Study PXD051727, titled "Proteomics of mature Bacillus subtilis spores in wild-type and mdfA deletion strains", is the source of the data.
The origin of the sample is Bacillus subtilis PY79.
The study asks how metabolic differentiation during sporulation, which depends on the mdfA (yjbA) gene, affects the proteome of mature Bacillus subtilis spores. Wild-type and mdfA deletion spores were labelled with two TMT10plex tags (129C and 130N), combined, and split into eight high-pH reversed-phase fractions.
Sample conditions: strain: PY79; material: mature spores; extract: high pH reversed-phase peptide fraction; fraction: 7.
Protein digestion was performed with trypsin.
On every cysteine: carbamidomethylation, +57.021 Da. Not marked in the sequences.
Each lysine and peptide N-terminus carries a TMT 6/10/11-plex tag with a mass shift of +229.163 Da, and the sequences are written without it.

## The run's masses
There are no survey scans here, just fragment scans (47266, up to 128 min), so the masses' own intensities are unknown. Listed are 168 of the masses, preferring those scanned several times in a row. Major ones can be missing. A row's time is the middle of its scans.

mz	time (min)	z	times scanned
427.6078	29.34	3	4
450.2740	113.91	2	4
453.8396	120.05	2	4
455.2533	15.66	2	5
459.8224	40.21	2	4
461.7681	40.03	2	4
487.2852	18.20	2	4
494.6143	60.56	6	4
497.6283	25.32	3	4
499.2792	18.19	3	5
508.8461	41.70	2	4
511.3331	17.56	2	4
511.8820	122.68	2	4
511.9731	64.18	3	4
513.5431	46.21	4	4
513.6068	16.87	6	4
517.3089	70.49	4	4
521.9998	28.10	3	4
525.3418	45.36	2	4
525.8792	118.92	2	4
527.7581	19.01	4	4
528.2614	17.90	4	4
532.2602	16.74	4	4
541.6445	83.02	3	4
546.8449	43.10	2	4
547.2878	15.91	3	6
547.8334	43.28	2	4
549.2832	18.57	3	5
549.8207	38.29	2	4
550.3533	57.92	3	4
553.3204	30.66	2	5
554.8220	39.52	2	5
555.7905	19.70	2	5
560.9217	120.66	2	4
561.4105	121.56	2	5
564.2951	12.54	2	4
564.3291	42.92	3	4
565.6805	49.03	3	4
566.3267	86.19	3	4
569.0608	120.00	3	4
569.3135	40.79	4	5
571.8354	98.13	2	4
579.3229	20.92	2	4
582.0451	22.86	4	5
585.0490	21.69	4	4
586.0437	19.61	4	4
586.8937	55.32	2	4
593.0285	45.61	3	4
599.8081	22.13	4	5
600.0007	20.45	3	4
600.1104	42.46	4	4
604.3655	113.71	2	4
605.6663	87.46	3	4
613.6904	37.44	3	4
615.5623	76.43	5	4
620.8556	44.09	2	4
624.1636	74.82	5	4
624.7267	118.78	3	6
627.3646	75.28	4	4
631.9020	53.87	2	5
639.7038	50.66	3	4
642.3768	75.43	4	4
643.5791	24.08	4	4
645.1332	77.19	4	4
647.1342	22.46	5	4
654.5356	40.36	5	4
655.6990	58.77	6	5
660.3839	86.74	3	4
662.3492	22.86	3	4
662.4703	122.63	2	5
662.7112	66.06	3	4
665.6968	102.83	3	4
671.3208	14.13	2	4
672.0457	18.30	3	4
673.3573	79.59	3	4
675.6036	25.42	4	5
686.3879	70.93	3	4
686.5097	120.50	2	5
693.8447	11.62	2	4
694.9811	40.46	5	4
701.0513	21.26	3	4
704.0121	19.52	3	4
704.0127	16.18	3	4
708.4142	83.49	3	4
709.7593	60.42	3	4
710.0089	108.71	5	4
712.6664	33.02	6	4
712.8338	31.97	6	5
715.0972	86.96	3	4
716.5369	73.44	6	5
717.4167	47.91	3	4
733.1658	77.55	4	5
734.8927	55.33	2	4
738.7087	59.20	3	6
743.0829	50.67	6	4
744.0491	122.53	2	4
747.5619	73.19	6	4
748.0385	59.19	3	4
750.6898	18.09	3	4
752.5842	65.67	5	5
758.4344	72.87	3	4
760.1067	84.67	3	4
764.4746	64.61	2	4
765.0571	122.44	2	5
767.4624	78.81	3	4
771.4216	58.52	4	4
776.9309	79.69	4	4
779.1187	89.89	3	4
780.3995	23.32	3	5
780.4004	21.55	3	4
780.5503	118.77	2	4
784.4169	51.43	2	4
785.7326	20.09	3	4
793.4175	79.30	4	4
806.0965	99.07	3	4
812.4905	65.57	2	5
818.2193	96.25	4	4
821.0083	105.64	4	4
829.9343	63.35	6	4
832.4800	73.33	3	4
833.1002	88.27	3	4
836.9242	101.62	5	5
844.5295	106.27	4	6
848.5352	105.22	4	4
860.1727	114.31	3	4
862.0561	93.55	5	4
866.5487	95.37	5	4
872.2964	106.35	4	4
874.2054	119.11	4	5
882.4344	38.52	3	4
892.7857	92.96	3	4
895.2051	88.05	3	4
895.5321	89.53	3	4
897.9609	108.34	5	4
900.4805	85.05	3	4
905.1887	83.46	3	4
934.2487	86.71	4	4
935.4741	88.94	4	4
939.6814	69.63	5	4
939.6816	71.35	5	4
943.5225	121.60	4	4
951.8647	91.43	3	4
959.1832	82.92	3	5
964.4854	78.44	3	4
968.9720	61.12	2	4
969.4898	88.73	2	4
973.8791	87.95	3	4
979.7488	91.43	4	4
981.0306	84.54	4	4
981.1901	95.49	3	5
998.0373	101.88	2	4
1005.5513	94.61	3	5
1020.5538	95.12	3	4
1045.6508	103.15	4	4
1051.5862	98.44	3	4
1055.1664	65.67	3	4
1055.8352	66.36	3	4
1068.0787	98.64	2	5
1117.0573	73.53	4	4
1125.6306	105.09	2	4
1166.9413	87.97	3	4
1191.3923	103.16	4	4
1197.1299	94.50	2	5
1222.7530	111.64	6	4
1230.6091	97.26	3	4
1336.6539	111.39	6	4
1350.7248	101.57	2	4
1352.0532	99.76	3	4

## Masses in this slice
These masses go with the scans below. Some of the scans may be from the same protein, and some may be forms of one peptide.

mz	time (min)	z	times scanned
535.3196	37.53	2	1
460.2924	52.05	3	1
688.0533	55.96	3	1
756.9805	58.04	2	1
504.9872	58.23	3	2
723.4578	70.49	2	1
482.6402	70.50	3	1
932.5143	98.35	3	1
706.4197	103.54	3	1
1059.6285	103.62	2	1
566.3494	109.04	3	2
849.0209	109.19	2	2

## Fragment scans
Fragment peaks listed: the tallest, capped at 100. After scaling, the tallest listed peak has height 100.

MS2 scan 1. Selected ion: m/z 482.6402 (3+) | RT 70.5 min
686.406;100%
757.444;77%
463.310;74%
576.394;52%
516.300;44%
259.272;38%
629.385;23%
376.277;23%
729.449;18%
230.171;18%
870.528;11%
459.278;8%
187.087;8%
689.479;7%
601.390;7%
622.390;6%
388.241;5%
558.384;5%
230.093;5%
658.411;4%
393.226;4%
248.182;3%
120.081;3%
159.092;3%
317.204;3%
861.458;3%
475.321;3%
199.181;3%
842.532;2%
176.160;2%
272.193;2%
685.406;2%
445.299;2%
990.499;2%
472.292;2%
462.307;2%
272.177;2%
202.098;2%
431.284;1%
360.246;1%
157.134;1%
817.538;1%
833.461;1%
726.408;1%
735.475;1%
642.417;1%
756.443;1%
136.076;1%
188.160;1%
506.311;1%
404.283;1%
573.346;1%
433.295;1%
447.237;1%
Assignments: 376.277: y1 +K; 463.310: y2 +S; 576.394: y3 +L; 689.479: y4 +I; 817.538: y6 +GA; 317.204: b1 +S; 388.241: b2 +A; 459.278: b3 +A; 516.300: b4 +G; 629.385: b5 +L; 686.406: b6 +G; 757.444: b7 +A; 870.528: b8 +I; 445.299: y2-H2O; 558.384: y3-H2O; 360.246: a2; 431.284: a3; 601.390: a5; 658.411: a6; 729.449: a7; 842.532: a8; 230.171: cleaved tag
Possible identities: {"SAAGLGAILSK": 0.99}

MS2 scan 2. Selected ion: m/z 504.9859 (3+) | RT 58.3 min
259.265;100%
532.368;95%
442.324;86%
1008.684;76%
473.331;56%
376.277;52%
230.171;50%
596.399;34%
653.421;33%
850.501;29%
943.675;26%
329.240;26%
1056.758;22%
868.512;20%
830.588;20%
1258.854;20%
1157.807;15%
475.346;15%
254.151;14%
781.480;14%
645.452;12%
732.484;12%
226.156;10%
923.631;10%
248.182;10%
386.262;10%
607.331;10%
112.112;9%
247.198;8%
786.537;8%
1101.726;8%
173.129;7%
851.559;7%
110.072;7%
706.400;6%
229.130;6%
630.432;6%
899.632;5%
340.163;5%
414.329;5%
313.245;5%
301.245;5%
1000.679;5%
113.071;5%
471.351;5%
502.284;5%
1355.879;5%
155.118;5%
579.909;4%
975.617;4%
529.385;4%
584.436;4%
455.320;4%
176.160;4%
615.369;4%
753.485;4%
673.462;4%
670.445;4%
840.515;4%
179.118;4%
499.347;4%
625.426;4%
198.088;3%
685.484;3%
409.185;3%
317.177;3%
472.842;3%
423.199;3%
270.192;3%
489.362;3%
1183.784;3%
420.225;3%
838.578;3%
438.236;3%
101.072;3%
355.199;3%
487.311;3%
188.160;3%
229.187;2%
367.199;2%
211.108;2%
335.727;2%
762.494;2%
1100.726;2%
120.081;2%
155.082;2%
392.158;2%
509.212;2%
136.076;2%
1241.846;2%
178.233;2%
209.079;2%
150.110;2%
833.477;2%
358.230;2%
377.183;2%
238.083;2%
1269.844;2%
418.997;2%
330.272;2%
Assignments: 376.277: y1 +K; 475.346: y2 +V; 532.368: y3 +G; 645.452: y4 +I; 732.484: y5 +S; 329.240: b1 +V; 442.324: b2 +I; 596.399: b4 +PG; 653.421: b5 +G; 781.480: b6 +Q; 868.512: b7 +S; 358.230: y5-NH3++; 850.501: b7-H2O; 301.245: a1; 414.329: a2; 625.426: a5; 753.485: a6; 840.515: a7; 340.163: PGGQ internal; 101.072: imm Q; 230.171: cleaved tag
Possible identities: {"VIPGGQSIGVK": 0.90}

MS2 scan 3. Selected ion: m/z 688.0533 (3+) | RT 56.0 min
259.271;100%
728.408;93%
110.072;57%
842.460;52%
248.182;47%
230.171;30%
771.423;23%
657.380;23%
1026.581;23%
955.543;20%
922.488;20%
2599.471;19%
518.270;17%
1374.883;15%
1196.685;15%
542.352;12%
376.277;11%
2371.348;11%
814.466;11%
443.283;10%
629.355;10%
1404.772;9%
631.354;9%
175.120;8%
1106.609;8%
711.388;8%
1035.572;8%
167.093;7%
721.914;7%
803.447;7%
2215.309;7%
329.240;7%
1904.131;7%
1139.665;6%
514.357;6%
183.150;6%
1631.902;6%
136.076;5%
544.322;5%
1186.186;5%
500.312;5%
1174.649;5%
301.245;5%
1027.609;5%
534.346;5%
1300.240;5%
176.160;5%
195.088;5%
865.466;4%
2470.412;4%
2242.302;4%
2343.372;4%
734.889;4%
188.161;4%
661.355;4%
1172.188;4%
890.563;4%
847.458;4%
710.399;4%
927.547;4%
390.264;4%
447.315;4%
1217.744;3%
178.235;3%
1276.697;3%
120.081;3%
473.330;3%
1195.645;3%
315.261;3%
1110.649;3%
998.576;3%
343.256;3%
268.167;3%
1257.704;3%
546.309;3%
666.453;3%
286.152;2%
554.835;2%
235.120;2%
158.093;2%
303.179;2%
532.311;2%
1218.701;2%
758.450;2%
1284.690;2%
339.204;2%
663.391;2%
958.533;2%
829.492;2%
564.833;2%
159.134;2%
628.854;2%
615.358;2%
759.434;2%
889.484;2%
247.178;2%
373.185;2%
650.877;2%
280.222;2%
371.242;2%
Assignments: 175.120: y1 +R; 303.179: y3 +GA; 518.270: y6 +GAS; 631.354: y7 +I; 728.408: y8 +P; 865.466: y9 +H; 922.488: y10 +G; 1035.572: y11 +L; 1106.609: y12 +A; 1404.772: y16; 329.240: b1 +V; 443.283: b2 +N; 542.352: b3 +V; 657.380: b4 +N[Deamidated]; 771.423: b6 +GG; 842.460: b7 +A; 955.543: b8 +I; 1026.581: b9 +A; 1139.665: b10 +L; 1196.685: b11 +G; 158.093: y1-NH3; 286.152: y3-NH3; 373.185: y4-NH3; 710.399: y8-H2O; 711.388: y8-NH3; 847.458: y9-H2O; 301.245: a1; 514.357: a3; 814.466: a7; 927.547: a8; 167.093: GH-CO internal; 195.088: GH internal; 235.120: HP internal; 268.167: PIG internal; 339.204: PIGA internal; 110.072: imm H; 230.171: cleaved tag
Possible identities: {"VNVN[Deamidated]GGAIALGHPIGASGAR via the M+1 peak": 0.90}

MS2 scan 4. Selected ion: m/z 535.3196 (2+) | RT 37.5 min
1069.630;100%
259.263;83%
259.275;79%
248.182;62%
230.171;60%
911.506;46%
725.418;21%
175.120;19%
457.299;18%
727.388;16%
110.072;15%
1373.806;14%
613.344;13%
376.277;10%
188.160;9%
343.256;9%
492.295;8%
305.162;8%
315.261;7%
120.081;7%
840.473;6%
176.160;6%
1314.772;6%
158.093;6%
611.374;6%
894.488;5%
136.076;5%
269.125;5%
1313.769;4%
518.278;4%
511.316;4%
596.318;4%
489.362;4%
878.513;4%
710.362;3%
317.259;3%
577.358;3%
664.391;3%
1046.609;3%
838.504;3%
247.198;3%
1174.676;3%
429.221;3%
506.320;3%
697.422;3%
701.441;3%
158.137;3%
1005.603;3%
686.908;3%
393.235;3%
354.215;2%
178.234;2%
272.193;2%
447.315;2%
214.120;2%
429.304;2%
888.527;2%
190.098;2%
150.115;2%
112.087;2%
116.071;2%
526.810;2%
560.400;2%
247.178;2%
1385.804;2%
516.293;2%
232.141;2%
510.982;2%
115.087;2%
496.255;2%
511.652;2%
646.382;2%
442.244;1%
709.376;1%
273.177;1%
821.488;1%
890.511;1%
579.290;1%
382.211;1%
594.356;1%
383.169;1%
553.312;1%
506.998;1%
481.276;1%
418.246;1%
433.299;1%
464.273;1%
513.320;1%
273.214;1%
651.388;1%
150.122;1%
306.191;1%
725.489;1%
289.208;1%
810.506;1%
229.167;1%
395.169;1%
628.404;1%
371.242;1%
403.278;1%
Assignments: 175.120: y1 +R; 232.141: y2 +G; 516.293: y5 +GNI; 613.344: y6 +P; 727.388: y7 +N; 343.256: b1 +I; 457.299: b2 +N; 611.374: b4 +PG; 725.418: b5 +N; 838.504: b6 +I; 158.093: y1-NH3; 442.244: y4-NH3; 596.318: y6-NH3; 710.362: y7-NH3; 315.261: a1; 429.304: a2; 697.422: a5; 810.506: a6; 526.810: p-NH3++; 1069.630: p; 112.087: imm R-NH3; 230.171: cleaved tag
Possible identities: {"INPGNIGR": 0.99}

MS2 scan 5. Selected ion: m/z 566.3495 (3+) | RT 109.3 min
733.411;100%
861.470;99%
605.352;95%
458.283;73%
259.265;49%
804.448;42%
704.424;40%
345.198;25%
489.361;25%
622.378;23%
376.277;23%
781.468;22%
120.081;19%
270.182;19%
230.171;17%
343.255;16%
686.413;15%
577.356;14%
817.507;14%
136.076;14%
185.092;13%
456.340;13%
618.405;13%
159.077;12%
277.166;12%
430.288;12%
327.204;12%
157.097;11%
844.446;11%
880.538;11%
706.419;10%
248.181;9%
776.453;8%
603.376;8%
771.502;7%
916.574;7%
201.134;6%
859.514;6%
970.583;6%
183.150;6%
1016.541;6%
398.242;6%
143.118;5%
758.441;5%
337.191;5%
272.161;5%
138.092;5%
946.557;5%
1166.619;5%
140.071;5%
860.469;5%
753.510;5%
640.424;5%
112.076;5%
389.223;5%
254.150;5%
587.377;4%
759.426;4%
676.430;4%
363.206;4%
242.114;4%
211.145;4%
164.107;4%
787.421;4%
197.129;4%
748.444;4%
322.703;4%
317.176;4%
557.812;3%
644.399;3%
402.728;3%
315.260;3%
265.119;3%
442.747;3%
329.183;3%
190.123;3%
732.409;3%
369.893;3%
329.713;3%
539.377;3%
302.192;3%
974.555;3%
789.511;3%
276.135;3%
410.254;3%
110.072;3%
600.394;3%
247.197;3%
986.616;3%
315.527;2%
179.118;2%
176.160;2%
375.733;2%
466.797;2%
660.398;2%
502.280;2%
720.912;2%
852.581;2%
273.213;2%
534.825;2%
Assignments: 376.277: y1 +K; 489.361: y2 +L; 618.405: y3 +E; 781.468: y4 +Y; 880.538: y5 +V; 343.255: b1 +I; 456.340: b2 +L; 603.376: b3 +M[Oxidation]; 704.424: b4 +T; 817.507: b5 +L; 916.574: b6 +V; 600.394: y3-H2O; 539.377: b3-CH4SO; 640.424: b4-CH4SO; 686.413: b4-H2O; 753.510: b5-CH4SO; 852.581: b6-CH4SO; 315.260: a1; 676.430: a4; 789.511: a5; 136.076: imm Y; 230.171: cleaved tag
Possible identities: {"ILM[Oxidation]TLVYELK": 0.99}

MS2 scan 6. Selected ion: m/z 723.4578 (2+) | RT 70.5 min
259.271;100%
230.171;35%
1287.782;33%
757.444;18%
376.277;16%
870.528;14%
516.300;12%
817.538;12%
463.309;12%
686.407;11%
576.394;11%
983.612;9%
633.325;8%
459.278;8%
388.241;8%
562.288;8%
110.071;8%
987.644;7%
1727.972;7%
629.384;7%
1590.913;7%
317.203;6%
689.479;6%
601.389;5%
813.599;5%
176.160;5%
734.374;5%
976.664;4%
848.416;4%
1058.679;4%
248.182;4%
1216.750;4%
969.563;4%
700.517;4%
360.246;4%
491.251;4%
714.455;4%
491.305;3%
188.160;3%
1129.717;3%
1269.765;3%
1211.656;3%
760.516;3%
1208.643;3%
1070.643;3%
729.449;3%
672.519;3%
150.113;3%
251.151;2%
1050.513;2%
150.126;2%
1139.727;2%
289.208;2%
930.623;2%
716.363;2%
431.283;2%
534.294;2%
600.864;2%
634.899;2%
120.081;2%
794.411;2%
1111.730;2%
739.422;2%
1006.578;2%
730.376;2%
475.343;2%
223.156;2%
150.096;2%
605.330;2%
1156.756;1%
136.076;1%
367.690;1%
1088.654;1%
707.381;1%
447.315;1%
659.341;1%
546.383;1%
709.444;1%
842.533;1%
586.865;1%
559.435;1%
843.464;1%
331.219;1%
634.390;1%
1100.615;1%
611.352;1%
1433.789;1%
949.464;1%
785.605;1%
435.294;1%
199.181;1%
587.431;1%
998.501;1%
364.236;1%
The same neutral mass as scan 1, in a different charge state and at about the same time. The peaks in common include scan 1's b6, b7, b8, y1, y2, y3, y4 and y6.
Assignments: 376.277: y1 +K; 463.309: y2 +S; 576.394: y3 +L; 689.479: y4 +I; 760.516: y5 +A; 817.538: y6 +G; 930.623: y7 +L; 987.644: y8 +G; 1058.679: y9 +A; 1129.717: y10 +A; 317.203: b1 +S; 388.241: b2 +A; 459.278: b3 +A; 516.300: b4 +G; 629.384: b5 +L; 686.407: b6 +G; 757.444: b7 +A; 870.528: b8 +I; 983.612: b9 +L; 1070.643: b10 +S; 289.208: a1; 360.246: a2; 431.283: a3; 601.389: a5; 729.449: a7; 842.533: a8; 714.455: p-H2O++; 230.171: cleaved tag
Possible identities: {"SAAGLGAILSK": 0.99}
Probable second peptide in the scan: TCAATNTTLHLIRPLGFSTDDK, 4+, precursor 723.39. Ions: 491.251: b2; 491.305: y2; 562.288: b3; 633.325: b4; 707.381: y4; 734.374: b5; 794.411: y5; 848.416: b6; 949.464: b7; 998.501: y7; 1050.513: b8; 1208.643: y9; 1590.913: y12; 1727.972: y13

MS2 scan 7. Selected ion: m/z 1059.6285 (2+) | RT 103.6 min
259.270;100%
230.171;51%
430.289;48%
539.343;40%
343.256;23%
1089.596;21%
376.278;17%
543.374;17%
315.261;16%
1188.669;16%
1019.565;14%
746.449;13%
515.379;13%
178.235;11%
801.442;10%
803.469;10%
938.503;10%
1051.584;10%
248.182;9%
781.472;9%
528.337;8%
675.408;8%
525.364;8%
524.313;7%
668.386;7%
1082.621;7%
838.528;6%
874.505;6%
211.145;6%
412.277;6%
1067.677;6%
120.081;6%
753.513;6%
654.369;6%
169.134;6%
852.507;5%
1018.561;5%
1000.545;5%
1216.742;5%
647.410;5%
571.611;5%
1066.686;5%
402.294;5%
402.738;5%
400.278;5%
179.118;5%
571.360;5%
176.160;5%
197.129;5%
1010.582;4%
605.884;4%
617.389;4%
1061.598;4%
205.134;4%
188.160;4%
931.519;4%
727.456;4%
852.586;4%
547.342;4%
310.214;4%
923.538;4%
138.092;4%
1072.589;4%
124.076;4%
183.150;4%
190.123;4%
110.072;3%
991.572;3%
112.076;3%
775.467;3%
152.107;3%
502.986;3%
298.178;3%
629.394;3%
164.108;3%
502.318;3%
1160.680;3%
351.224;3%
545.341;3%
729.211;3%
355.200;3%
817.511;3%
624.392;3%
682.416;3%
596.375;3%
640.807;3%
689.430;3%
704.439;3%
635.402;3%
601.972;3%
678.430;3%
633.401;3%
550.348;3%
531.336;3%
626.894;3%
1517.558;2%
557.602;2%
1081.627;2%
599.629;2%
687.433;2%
Assignments: 376.278: y1 +K; 539.343: y2 +Y; 654.369: y3 +D; 801.442: y4 +F; 938.503: y5 +H; 1051.584: y6 +I; 343.256: b1 +I; 430.289: b2 +S; 543.374: b3 +I; 753.513: b5 +PL; 852.586: b6 +V; 1066.686: b8 +VD; 412.277: b2-H2O; 525.364: b3-H2O; 315.261: a1; 402.294: a2; 515.379: a3; 298.178: SIP internal; 310.214: PLV internal; 524.313: PLVVD internal; 110.072: imm H; 120.081: imm F; 230.171: cleaved tag
Possible identities: {"ISIPLVVDIHFDYK via the M+1 peak": 0.99}

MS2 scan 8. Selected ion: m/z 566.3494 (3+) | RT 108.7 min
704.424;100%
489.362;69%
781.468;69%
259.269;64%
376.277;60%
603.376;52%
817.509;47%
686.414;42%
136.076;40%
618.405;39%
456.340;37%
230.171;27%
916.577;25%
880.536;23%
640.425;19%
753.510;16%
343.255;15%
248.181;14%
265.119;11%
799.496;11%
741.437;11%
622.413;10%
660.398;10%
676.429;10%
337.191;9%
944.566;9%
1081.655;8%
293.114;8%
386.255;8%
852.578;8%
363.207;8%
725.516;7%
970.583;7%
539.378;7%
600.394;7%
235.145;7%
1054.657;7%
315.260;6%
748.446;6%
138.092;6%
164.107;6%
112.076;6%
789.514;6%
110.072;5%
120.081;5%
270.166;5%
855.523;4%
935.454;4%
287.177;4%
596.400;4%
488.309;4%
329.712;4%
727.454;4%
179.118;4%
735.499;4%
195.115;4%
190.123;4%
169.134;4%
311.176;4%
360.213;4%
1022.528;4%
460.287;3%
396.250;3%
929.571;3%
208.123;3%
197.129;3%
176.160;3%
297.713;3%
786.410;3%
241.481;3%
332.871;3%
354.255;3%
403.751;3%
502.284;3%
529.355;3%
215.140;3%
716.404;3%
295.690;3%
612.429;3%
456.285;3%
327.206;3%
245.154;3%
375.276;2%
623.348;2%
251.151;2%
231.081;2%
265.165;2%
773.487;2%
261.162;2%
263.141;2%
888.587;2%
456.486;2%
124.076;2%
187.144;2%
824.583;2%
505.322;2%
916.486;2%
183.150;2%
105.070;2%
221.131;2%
The same precursor as scan 5. Shared peaks include that scan's b4, b5, b6, y1, y2, y3, y4 and y5.
Assignments: 376.277: y1 +K; 489.362: y2 +L; 618.405: y3 +E; 781.468: y4 +Y; 880.536: y5 +V; 343.255: b1 +I; 456.340: b2 +L; 603.376: b3 +M[Oxidation]; 704.424: b4 +T; 817.509: b5 +L; 916.577: b6 +V; 600.394: y3-H2O; 488.309: y6-H2O++; 539.378: b3-CH4SO; 640.425: b4-CH4SO; 686.414: b4-H2O; 753.510: b5-CH4SO; 799.496: b5-H2O; 852.578: b6-CH4SO; 315.260: a1; 676.429: a4; 789.514: a5; 888.587: a6; 187.144: TL-CO internal; 197.129: TL-H2O internal; 215.140: TL internal; 235.145: VY-CO internal; 263.141: VY internal; 265.119: YE-CO internal; 293.114: YE internal; 136.076: imm Y; 230.171: cleaved tag
Possible identities: {"ILM[Oxidation]TLVYELK": 0.99}

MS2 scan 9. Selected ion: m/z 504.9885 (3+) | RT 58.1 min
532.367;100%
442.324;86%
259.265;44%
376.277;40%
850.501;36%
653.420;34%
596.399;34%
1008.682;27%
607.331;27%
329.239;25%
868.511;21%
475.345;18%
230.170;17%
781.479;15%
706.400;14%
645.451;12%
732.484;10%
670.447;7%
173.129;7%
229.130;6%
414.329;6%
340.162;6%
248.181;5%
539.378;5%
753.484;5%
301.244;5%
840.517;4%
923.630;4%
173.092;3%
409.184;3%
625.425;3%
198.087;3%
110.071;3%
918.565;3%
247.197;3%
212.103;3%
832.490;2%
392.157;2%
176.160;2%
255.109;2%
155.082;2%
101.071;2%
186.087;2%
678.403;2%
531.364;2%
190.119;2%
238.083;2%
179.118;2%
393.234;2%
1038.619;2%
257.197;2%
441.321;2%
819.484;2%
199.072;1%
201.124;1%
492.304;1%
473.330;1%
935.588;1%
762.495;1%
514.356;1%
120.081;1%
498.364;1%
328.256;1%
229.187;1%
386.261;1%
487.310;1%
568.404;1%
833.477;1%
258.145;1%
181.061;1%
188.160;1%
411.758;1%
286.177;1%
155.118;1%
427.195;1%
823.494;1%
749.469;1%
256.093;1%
The same precursor as scan 2 and at about the same time. The peaks in common include scan 2's b5, b6, b7, y1, y2, y3, y4 and y5.
Assignments: 376.277: y1 +K; 475.345: y2 +V; 532.367: y3 +G; 645.451: y4 +I; 732.484: y5 +S; 329.239: b1 +V; 442.324: b2 +I; 539.378: b3 +P; 596.399: b4 +G; 653.420: b5 +G; 781.479: b6 +Q; 868.511: b7 +S; 1038.619: b9 +IG; 514.356: y3-H2O; 850.501: b7-H2O; 301.244: a1; 414.329: a2; 568.404: a4; 625.425: a5; 753.484: a6; 840.517: a7; 155.082: PG internal; 173.129: SI-CO internal; 186.087: GQ internal; 201.124: SI internal; 212.103: PGG internal; 258.145: SIG internal; 340.162: PGGQ internal; 427.195: PGGQS internal; 101.071: imm Q; 230.170: cleaved tag
Possible identities: {"VIPGGQSIGVK": 0.99}

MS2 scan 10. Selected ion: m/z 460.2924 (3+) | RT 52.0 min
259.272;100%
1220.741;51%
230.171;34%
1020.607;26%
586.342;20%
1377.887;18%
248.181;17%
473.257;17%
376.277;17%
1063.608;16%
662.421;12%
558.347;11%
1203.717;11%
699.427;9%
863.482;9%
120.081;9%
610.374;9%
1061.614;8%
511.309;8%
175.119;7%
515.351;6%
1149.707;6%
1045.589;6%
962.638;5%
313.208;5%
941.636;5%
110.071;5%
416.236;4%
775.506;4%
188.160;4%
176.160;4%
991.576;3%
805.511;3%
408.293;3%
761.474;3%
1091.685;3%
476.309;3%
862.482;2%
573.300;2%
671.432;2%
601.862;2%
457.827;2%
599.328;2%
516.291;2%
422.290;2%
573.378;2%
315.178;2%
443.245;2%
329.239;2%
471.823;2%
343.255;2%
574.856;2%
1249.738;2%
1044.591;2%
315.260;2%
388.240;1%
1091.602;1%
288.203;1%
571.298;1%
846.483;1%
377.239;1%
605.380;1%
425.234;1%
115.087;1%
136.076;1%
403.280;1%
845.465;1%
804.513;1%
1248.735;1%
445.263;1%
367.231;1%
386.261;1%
Assignments: 376.277: y1 +K; 962.638: y6; 1091.685: y7 +E; 416.236: b2 +GE; 473.257: b3 +G; 586.342: b4 +L; 699.427: b5 +L; 515.351: y2-NH3; 662.421: y3-NH3; 775.506: y4-NH3; 388.240: a2; 445.263: a3; 558.347: a4; 671.432: a5; 120.081: imm F; 230.171: cleaved tag
Possible identities: {"GEGLLFRK via the M+1 peak": 0.99}

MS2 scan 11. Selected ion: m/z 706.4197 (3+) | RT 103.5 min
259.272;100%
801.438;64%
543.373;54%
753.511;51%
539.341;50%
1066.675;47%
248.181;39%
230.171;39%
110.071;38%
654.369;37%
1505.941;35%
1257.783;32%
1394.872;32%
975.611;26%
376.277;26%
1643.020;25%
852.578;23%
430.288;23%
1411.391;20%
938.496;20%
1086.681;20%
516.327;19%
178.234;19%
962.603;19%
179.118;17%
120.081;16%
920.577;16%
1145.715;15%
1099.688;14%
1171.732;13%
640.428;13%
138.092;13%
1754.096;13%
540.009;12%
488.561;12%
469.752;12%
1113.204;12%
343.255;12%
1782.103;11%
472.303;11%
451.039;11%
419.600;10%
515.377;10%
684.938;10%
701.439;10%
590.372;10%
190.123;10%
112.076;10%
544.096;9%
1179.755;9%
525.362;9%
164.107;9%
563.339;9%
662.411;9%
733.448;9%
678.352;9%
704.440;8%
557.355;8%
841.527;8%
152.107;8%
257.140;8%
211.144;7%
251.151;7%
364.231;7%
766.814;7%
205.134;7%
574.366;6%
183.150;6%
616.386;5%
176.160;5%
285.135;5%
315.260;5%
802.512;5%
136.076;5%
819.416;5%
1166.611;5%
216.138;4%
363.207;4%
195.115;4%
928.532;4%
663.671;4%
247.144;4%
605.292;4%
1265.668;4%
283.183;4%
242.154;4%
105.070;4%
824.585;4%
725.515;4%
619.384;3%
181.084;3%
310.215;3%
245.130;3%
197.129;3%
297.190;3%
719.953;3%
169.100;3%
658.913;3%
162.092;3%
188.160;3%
Assignments: 376.277: y1 +K; 539.341: y2 +Y; 654.369: y3 +D; 801.438: y4 +F; 938.496: y5 +H; 469.752: y5++; 1166.611: y7 +DI; 1265.668: y8 +V; 343.255: b1 +I; 430.288: b2 +S; 543.373: b3 +I; 640.428: b4 +P; 753.511: b5 +L; 852.578: b6 +V; 1066.675: b8 +VD; 1179.755: b9 +I; 658.913: b10++ +H; 525.362: b3-H2O; 315.260: a1; 515.377: a3; 725.515: a5; 824.585: a6; 310.215: PLV internal; 110.071: imm H; 120.081: imm F; 136.076: imm Y; 230.171: cleaved tag
Possible identities: {"ISIPLVVDIHFDYK": 0.99}

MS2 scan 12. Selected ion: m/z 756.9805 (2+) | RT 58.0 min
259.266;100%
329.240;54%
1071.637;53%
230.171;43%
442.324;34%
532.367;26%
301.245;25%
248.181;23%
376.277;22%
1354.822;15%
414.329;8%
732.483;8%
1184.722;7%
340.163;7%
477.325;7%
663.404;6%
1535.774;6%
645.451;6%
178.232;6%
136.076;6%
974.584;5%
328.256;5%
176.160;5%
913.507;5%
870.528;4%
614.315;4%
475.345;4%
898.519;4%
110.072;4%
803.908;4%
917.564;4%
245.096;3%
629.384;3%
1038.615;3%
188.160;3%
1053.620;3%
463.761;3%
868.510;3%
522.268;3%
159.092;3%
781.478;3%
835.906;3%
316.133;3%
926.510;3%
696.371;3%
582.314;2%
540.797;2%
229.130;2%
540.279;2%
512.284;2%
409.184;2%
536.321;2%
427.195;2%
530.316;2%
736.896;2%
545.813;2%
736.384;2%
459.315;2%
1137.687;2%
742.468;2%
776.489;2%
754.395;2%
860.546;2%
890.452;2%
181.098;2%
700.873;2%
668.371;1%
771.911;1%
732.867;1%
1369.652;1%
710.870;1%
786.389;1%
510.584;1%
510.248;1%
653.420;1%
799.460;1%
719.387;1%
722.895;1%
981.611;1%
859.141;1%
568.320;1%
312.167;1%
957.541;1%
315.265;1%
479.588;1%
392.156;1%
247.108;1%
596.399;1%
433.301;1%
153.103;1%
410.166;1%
The same neutral mass as scan 9, at another charge and at about the same time. Shared peaks include that scan's b6, b7, b9, y1, y2, y3, y4 and y5.
Assignments: 376.277: y1 +K; 475.345: y2 +V; 532.367: y3 +G; 645.451: y4 +I; 732.483: y5 +S; 860.546: y6 +Q; 917.564: y7 +G; 974.584: y8 +G; 1071.637: y9 +P; 536.321: y9++; 1184.722: y10 +I; 329.240: b1 +V; 442.324: b2 +I; 596.399: b4 +PG; 653.420: b5 +G; 781.478: b6 +Q; 868.510: b7 +S; 1038.615: b9 +IG; 1137.687: b10 +V; 1053.620: y9-H2O; 301.245: a1; 414.329: a2; 340.163: PGGQ internal; 427.195: PGGQS internal; 540.279: PGGQSI internal; 230.171: cleaved tag
Possible identities: {"VIPGGQSIGVK": 0.99}

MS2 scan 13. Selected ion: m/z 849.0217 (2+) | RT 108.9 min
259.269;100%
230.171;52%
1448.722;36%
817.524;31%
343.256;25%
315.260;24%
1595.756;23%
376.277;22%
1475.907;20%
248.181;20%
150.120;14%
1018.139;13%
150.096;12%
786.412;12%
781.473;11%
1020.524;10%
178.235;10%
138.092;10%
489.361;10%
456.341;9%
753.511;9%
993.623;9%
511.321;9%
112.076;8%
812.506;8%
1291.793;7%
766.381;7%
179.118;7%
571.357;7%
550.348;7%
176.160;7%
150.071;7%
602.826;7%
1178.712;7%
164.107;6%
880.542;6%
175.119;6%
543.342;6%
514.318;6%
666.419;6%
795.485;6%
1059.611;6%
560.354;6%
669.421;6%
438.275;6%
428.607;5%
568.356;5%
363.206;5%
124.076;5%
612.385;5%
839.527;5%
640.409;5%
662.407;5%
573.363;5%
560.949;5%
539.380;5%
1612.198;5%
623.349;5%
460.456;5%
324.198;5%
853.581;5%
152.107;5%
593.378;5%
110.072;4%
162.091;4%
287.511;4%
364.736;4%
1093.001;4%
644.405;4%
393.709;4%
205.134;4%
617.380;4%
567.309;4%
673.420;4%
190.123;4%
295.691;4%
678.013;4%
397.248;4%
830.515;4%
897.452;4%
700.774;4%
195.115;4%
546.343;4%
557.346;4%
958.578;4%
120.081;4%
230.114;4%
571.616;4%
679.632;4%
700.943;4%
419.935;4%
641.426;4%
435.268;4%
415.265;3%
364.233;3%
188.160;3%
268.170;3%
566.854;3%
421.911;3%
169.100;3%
The same neutral mass as scan 5, at another charge and at about the same time. Recurring here: that scan's b1, b2, y1, y2, y4 and y5.
Assignments: 376.277: y1 +K; 489.361: y2 +L; 781.473: y4 +YE; 880.542: y5 +V; 993.623: y6 +L; 343.256: b1 +I; 456.341: b2 +L; 539.380: b3-CH4SO; 753.511: b5-CH4SO; 315.260: a1; 230.171: cleaved tag
Possible identities: {"ILM[Oxidation]TLVYELK": 0.90}

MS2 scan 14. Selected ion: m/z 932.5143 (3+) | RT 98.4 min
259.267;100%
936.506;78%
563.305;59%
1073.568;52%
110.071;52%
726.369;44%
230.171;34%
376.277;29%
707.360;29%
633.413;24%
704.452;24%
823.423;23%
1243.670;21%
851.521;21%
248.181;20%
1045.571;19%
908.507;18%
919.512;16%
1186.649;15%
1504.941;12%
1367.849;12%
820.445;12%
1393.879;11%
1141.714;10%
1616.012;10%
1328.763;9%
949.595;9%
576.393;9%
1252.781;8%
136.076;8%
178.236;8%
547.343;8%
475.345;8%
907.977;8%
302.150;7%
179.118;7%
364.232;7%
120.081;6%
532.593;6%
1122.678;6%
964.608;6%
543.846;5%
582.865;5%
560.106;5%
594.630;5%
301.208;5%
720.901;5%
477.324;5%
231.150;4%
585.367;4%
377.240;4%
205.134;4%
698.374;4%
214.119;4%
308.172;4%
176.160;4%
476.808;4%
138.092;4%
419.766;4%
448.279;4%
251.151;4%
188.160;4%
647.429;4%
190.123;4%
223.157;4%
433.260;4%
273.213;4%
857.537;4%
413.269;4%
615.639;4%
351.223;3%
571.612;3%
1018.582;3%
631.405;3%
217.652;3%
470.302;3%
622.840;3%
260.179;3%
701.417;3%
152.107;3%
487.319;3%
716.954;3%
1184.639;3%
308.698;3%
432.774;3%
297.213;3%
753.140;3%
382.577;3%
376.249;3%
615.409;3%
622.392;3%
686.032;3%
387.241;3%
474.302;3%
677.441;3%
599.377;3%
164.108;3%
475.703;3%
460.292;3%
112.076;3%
Assignments: 376.277: y1 +K; 475.345: y2 +V; 576.393: y3 +T; 633.413: y4 +G; 704.452: y5 +A; 851.521: y6 +F; 964.608: y7 +L; 1122.678: y9 +GT; 301.208: b1 +A; 448.279: b2 +F; 563.305: b3 +D; 726.369: b4 +Y; 823.423: b5 +P; 936.506: b6 +L; 1073.568: b7 +H; 1186.649: b8 +L; 1243.670: b9 +G; 615.409: y4-H2O; 308.698: y4-NH3++; 273.213: a1; 698.374: a4; 908.507: a6; 1045.571: a7; 223.157: LH-CO internal; 251.151: LH internal; 308.172: HLG internal; 110.071: imm H; 120.081: imm F; 136.076: imm Y; 230.171: cleaved tag
Possible identities: {"AFDYPLHLGITESGTLFAGTVK": 0.99}
Probable second peptide in the scan: FQSDIVVGDAQPFGIPSAYGGPHCGFFAVTK, 4+, precursor 932.73. Ions: 477.324: y2; 647.429: y4; 707.360: b4; 820.445: b5; 919.512: b6; 1018.582: b7

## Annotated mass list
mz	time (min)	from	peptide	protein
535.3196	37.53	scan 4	INPGNIGR	ispG
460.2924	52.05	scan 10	GEGLLFRK via the M+1 peak	ispG
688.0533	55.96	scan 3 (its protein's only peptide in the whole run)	VNVN[Deamidated]GGAIALGHPIGASGAR via the M+1 peak	mmgA (rests on one peptide)
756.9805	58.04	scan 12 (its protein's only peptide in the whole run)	VIPGGQSIGVK	spoIVB (rests on one peptide)
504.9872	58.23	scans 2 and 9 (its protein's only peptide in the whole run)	VIPGGQSIGVK	spoIVB (rests on one peptide)
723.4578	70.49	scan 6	SAAGLGAILSK	ispG
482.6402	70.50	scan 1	SAAGLGAILSK	ispG
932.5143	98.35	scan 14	AFDYPLHLGITESGTLFAGTVK	ispG
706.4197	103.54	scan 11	ISIPLVVDIHFDYK	ispG
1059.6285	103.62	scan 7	ISIPLVVDIHFDYK via the M+1 peak	ispG
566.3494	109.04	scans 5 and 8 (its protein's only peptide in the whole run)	ILM[Oxidation]TLVYELK	mmgA (rests on one peptide)
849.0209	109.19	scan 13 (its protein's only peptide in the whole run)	ILM[Oxidation]TLVYELK	mmgA (rests on one peptide)

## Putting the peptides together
- Scans 1, 4, 6, 7, 10, 11 and 14: 5 peptides of 4-hydroxy-3-methylbut-2-en-1-yl diphosphate synthase (flavodoxin) (ispG, P54482). These scans cover residues 79-92, 107-114, 198-230 and 325-332 of its 377 residues.
- Scans 3, 5, 8 and 13: 2 peptides of Acetyl-CoA acetyltransferase (mmgA, P45855). These scans cover residues 338-367 of its 393 residues.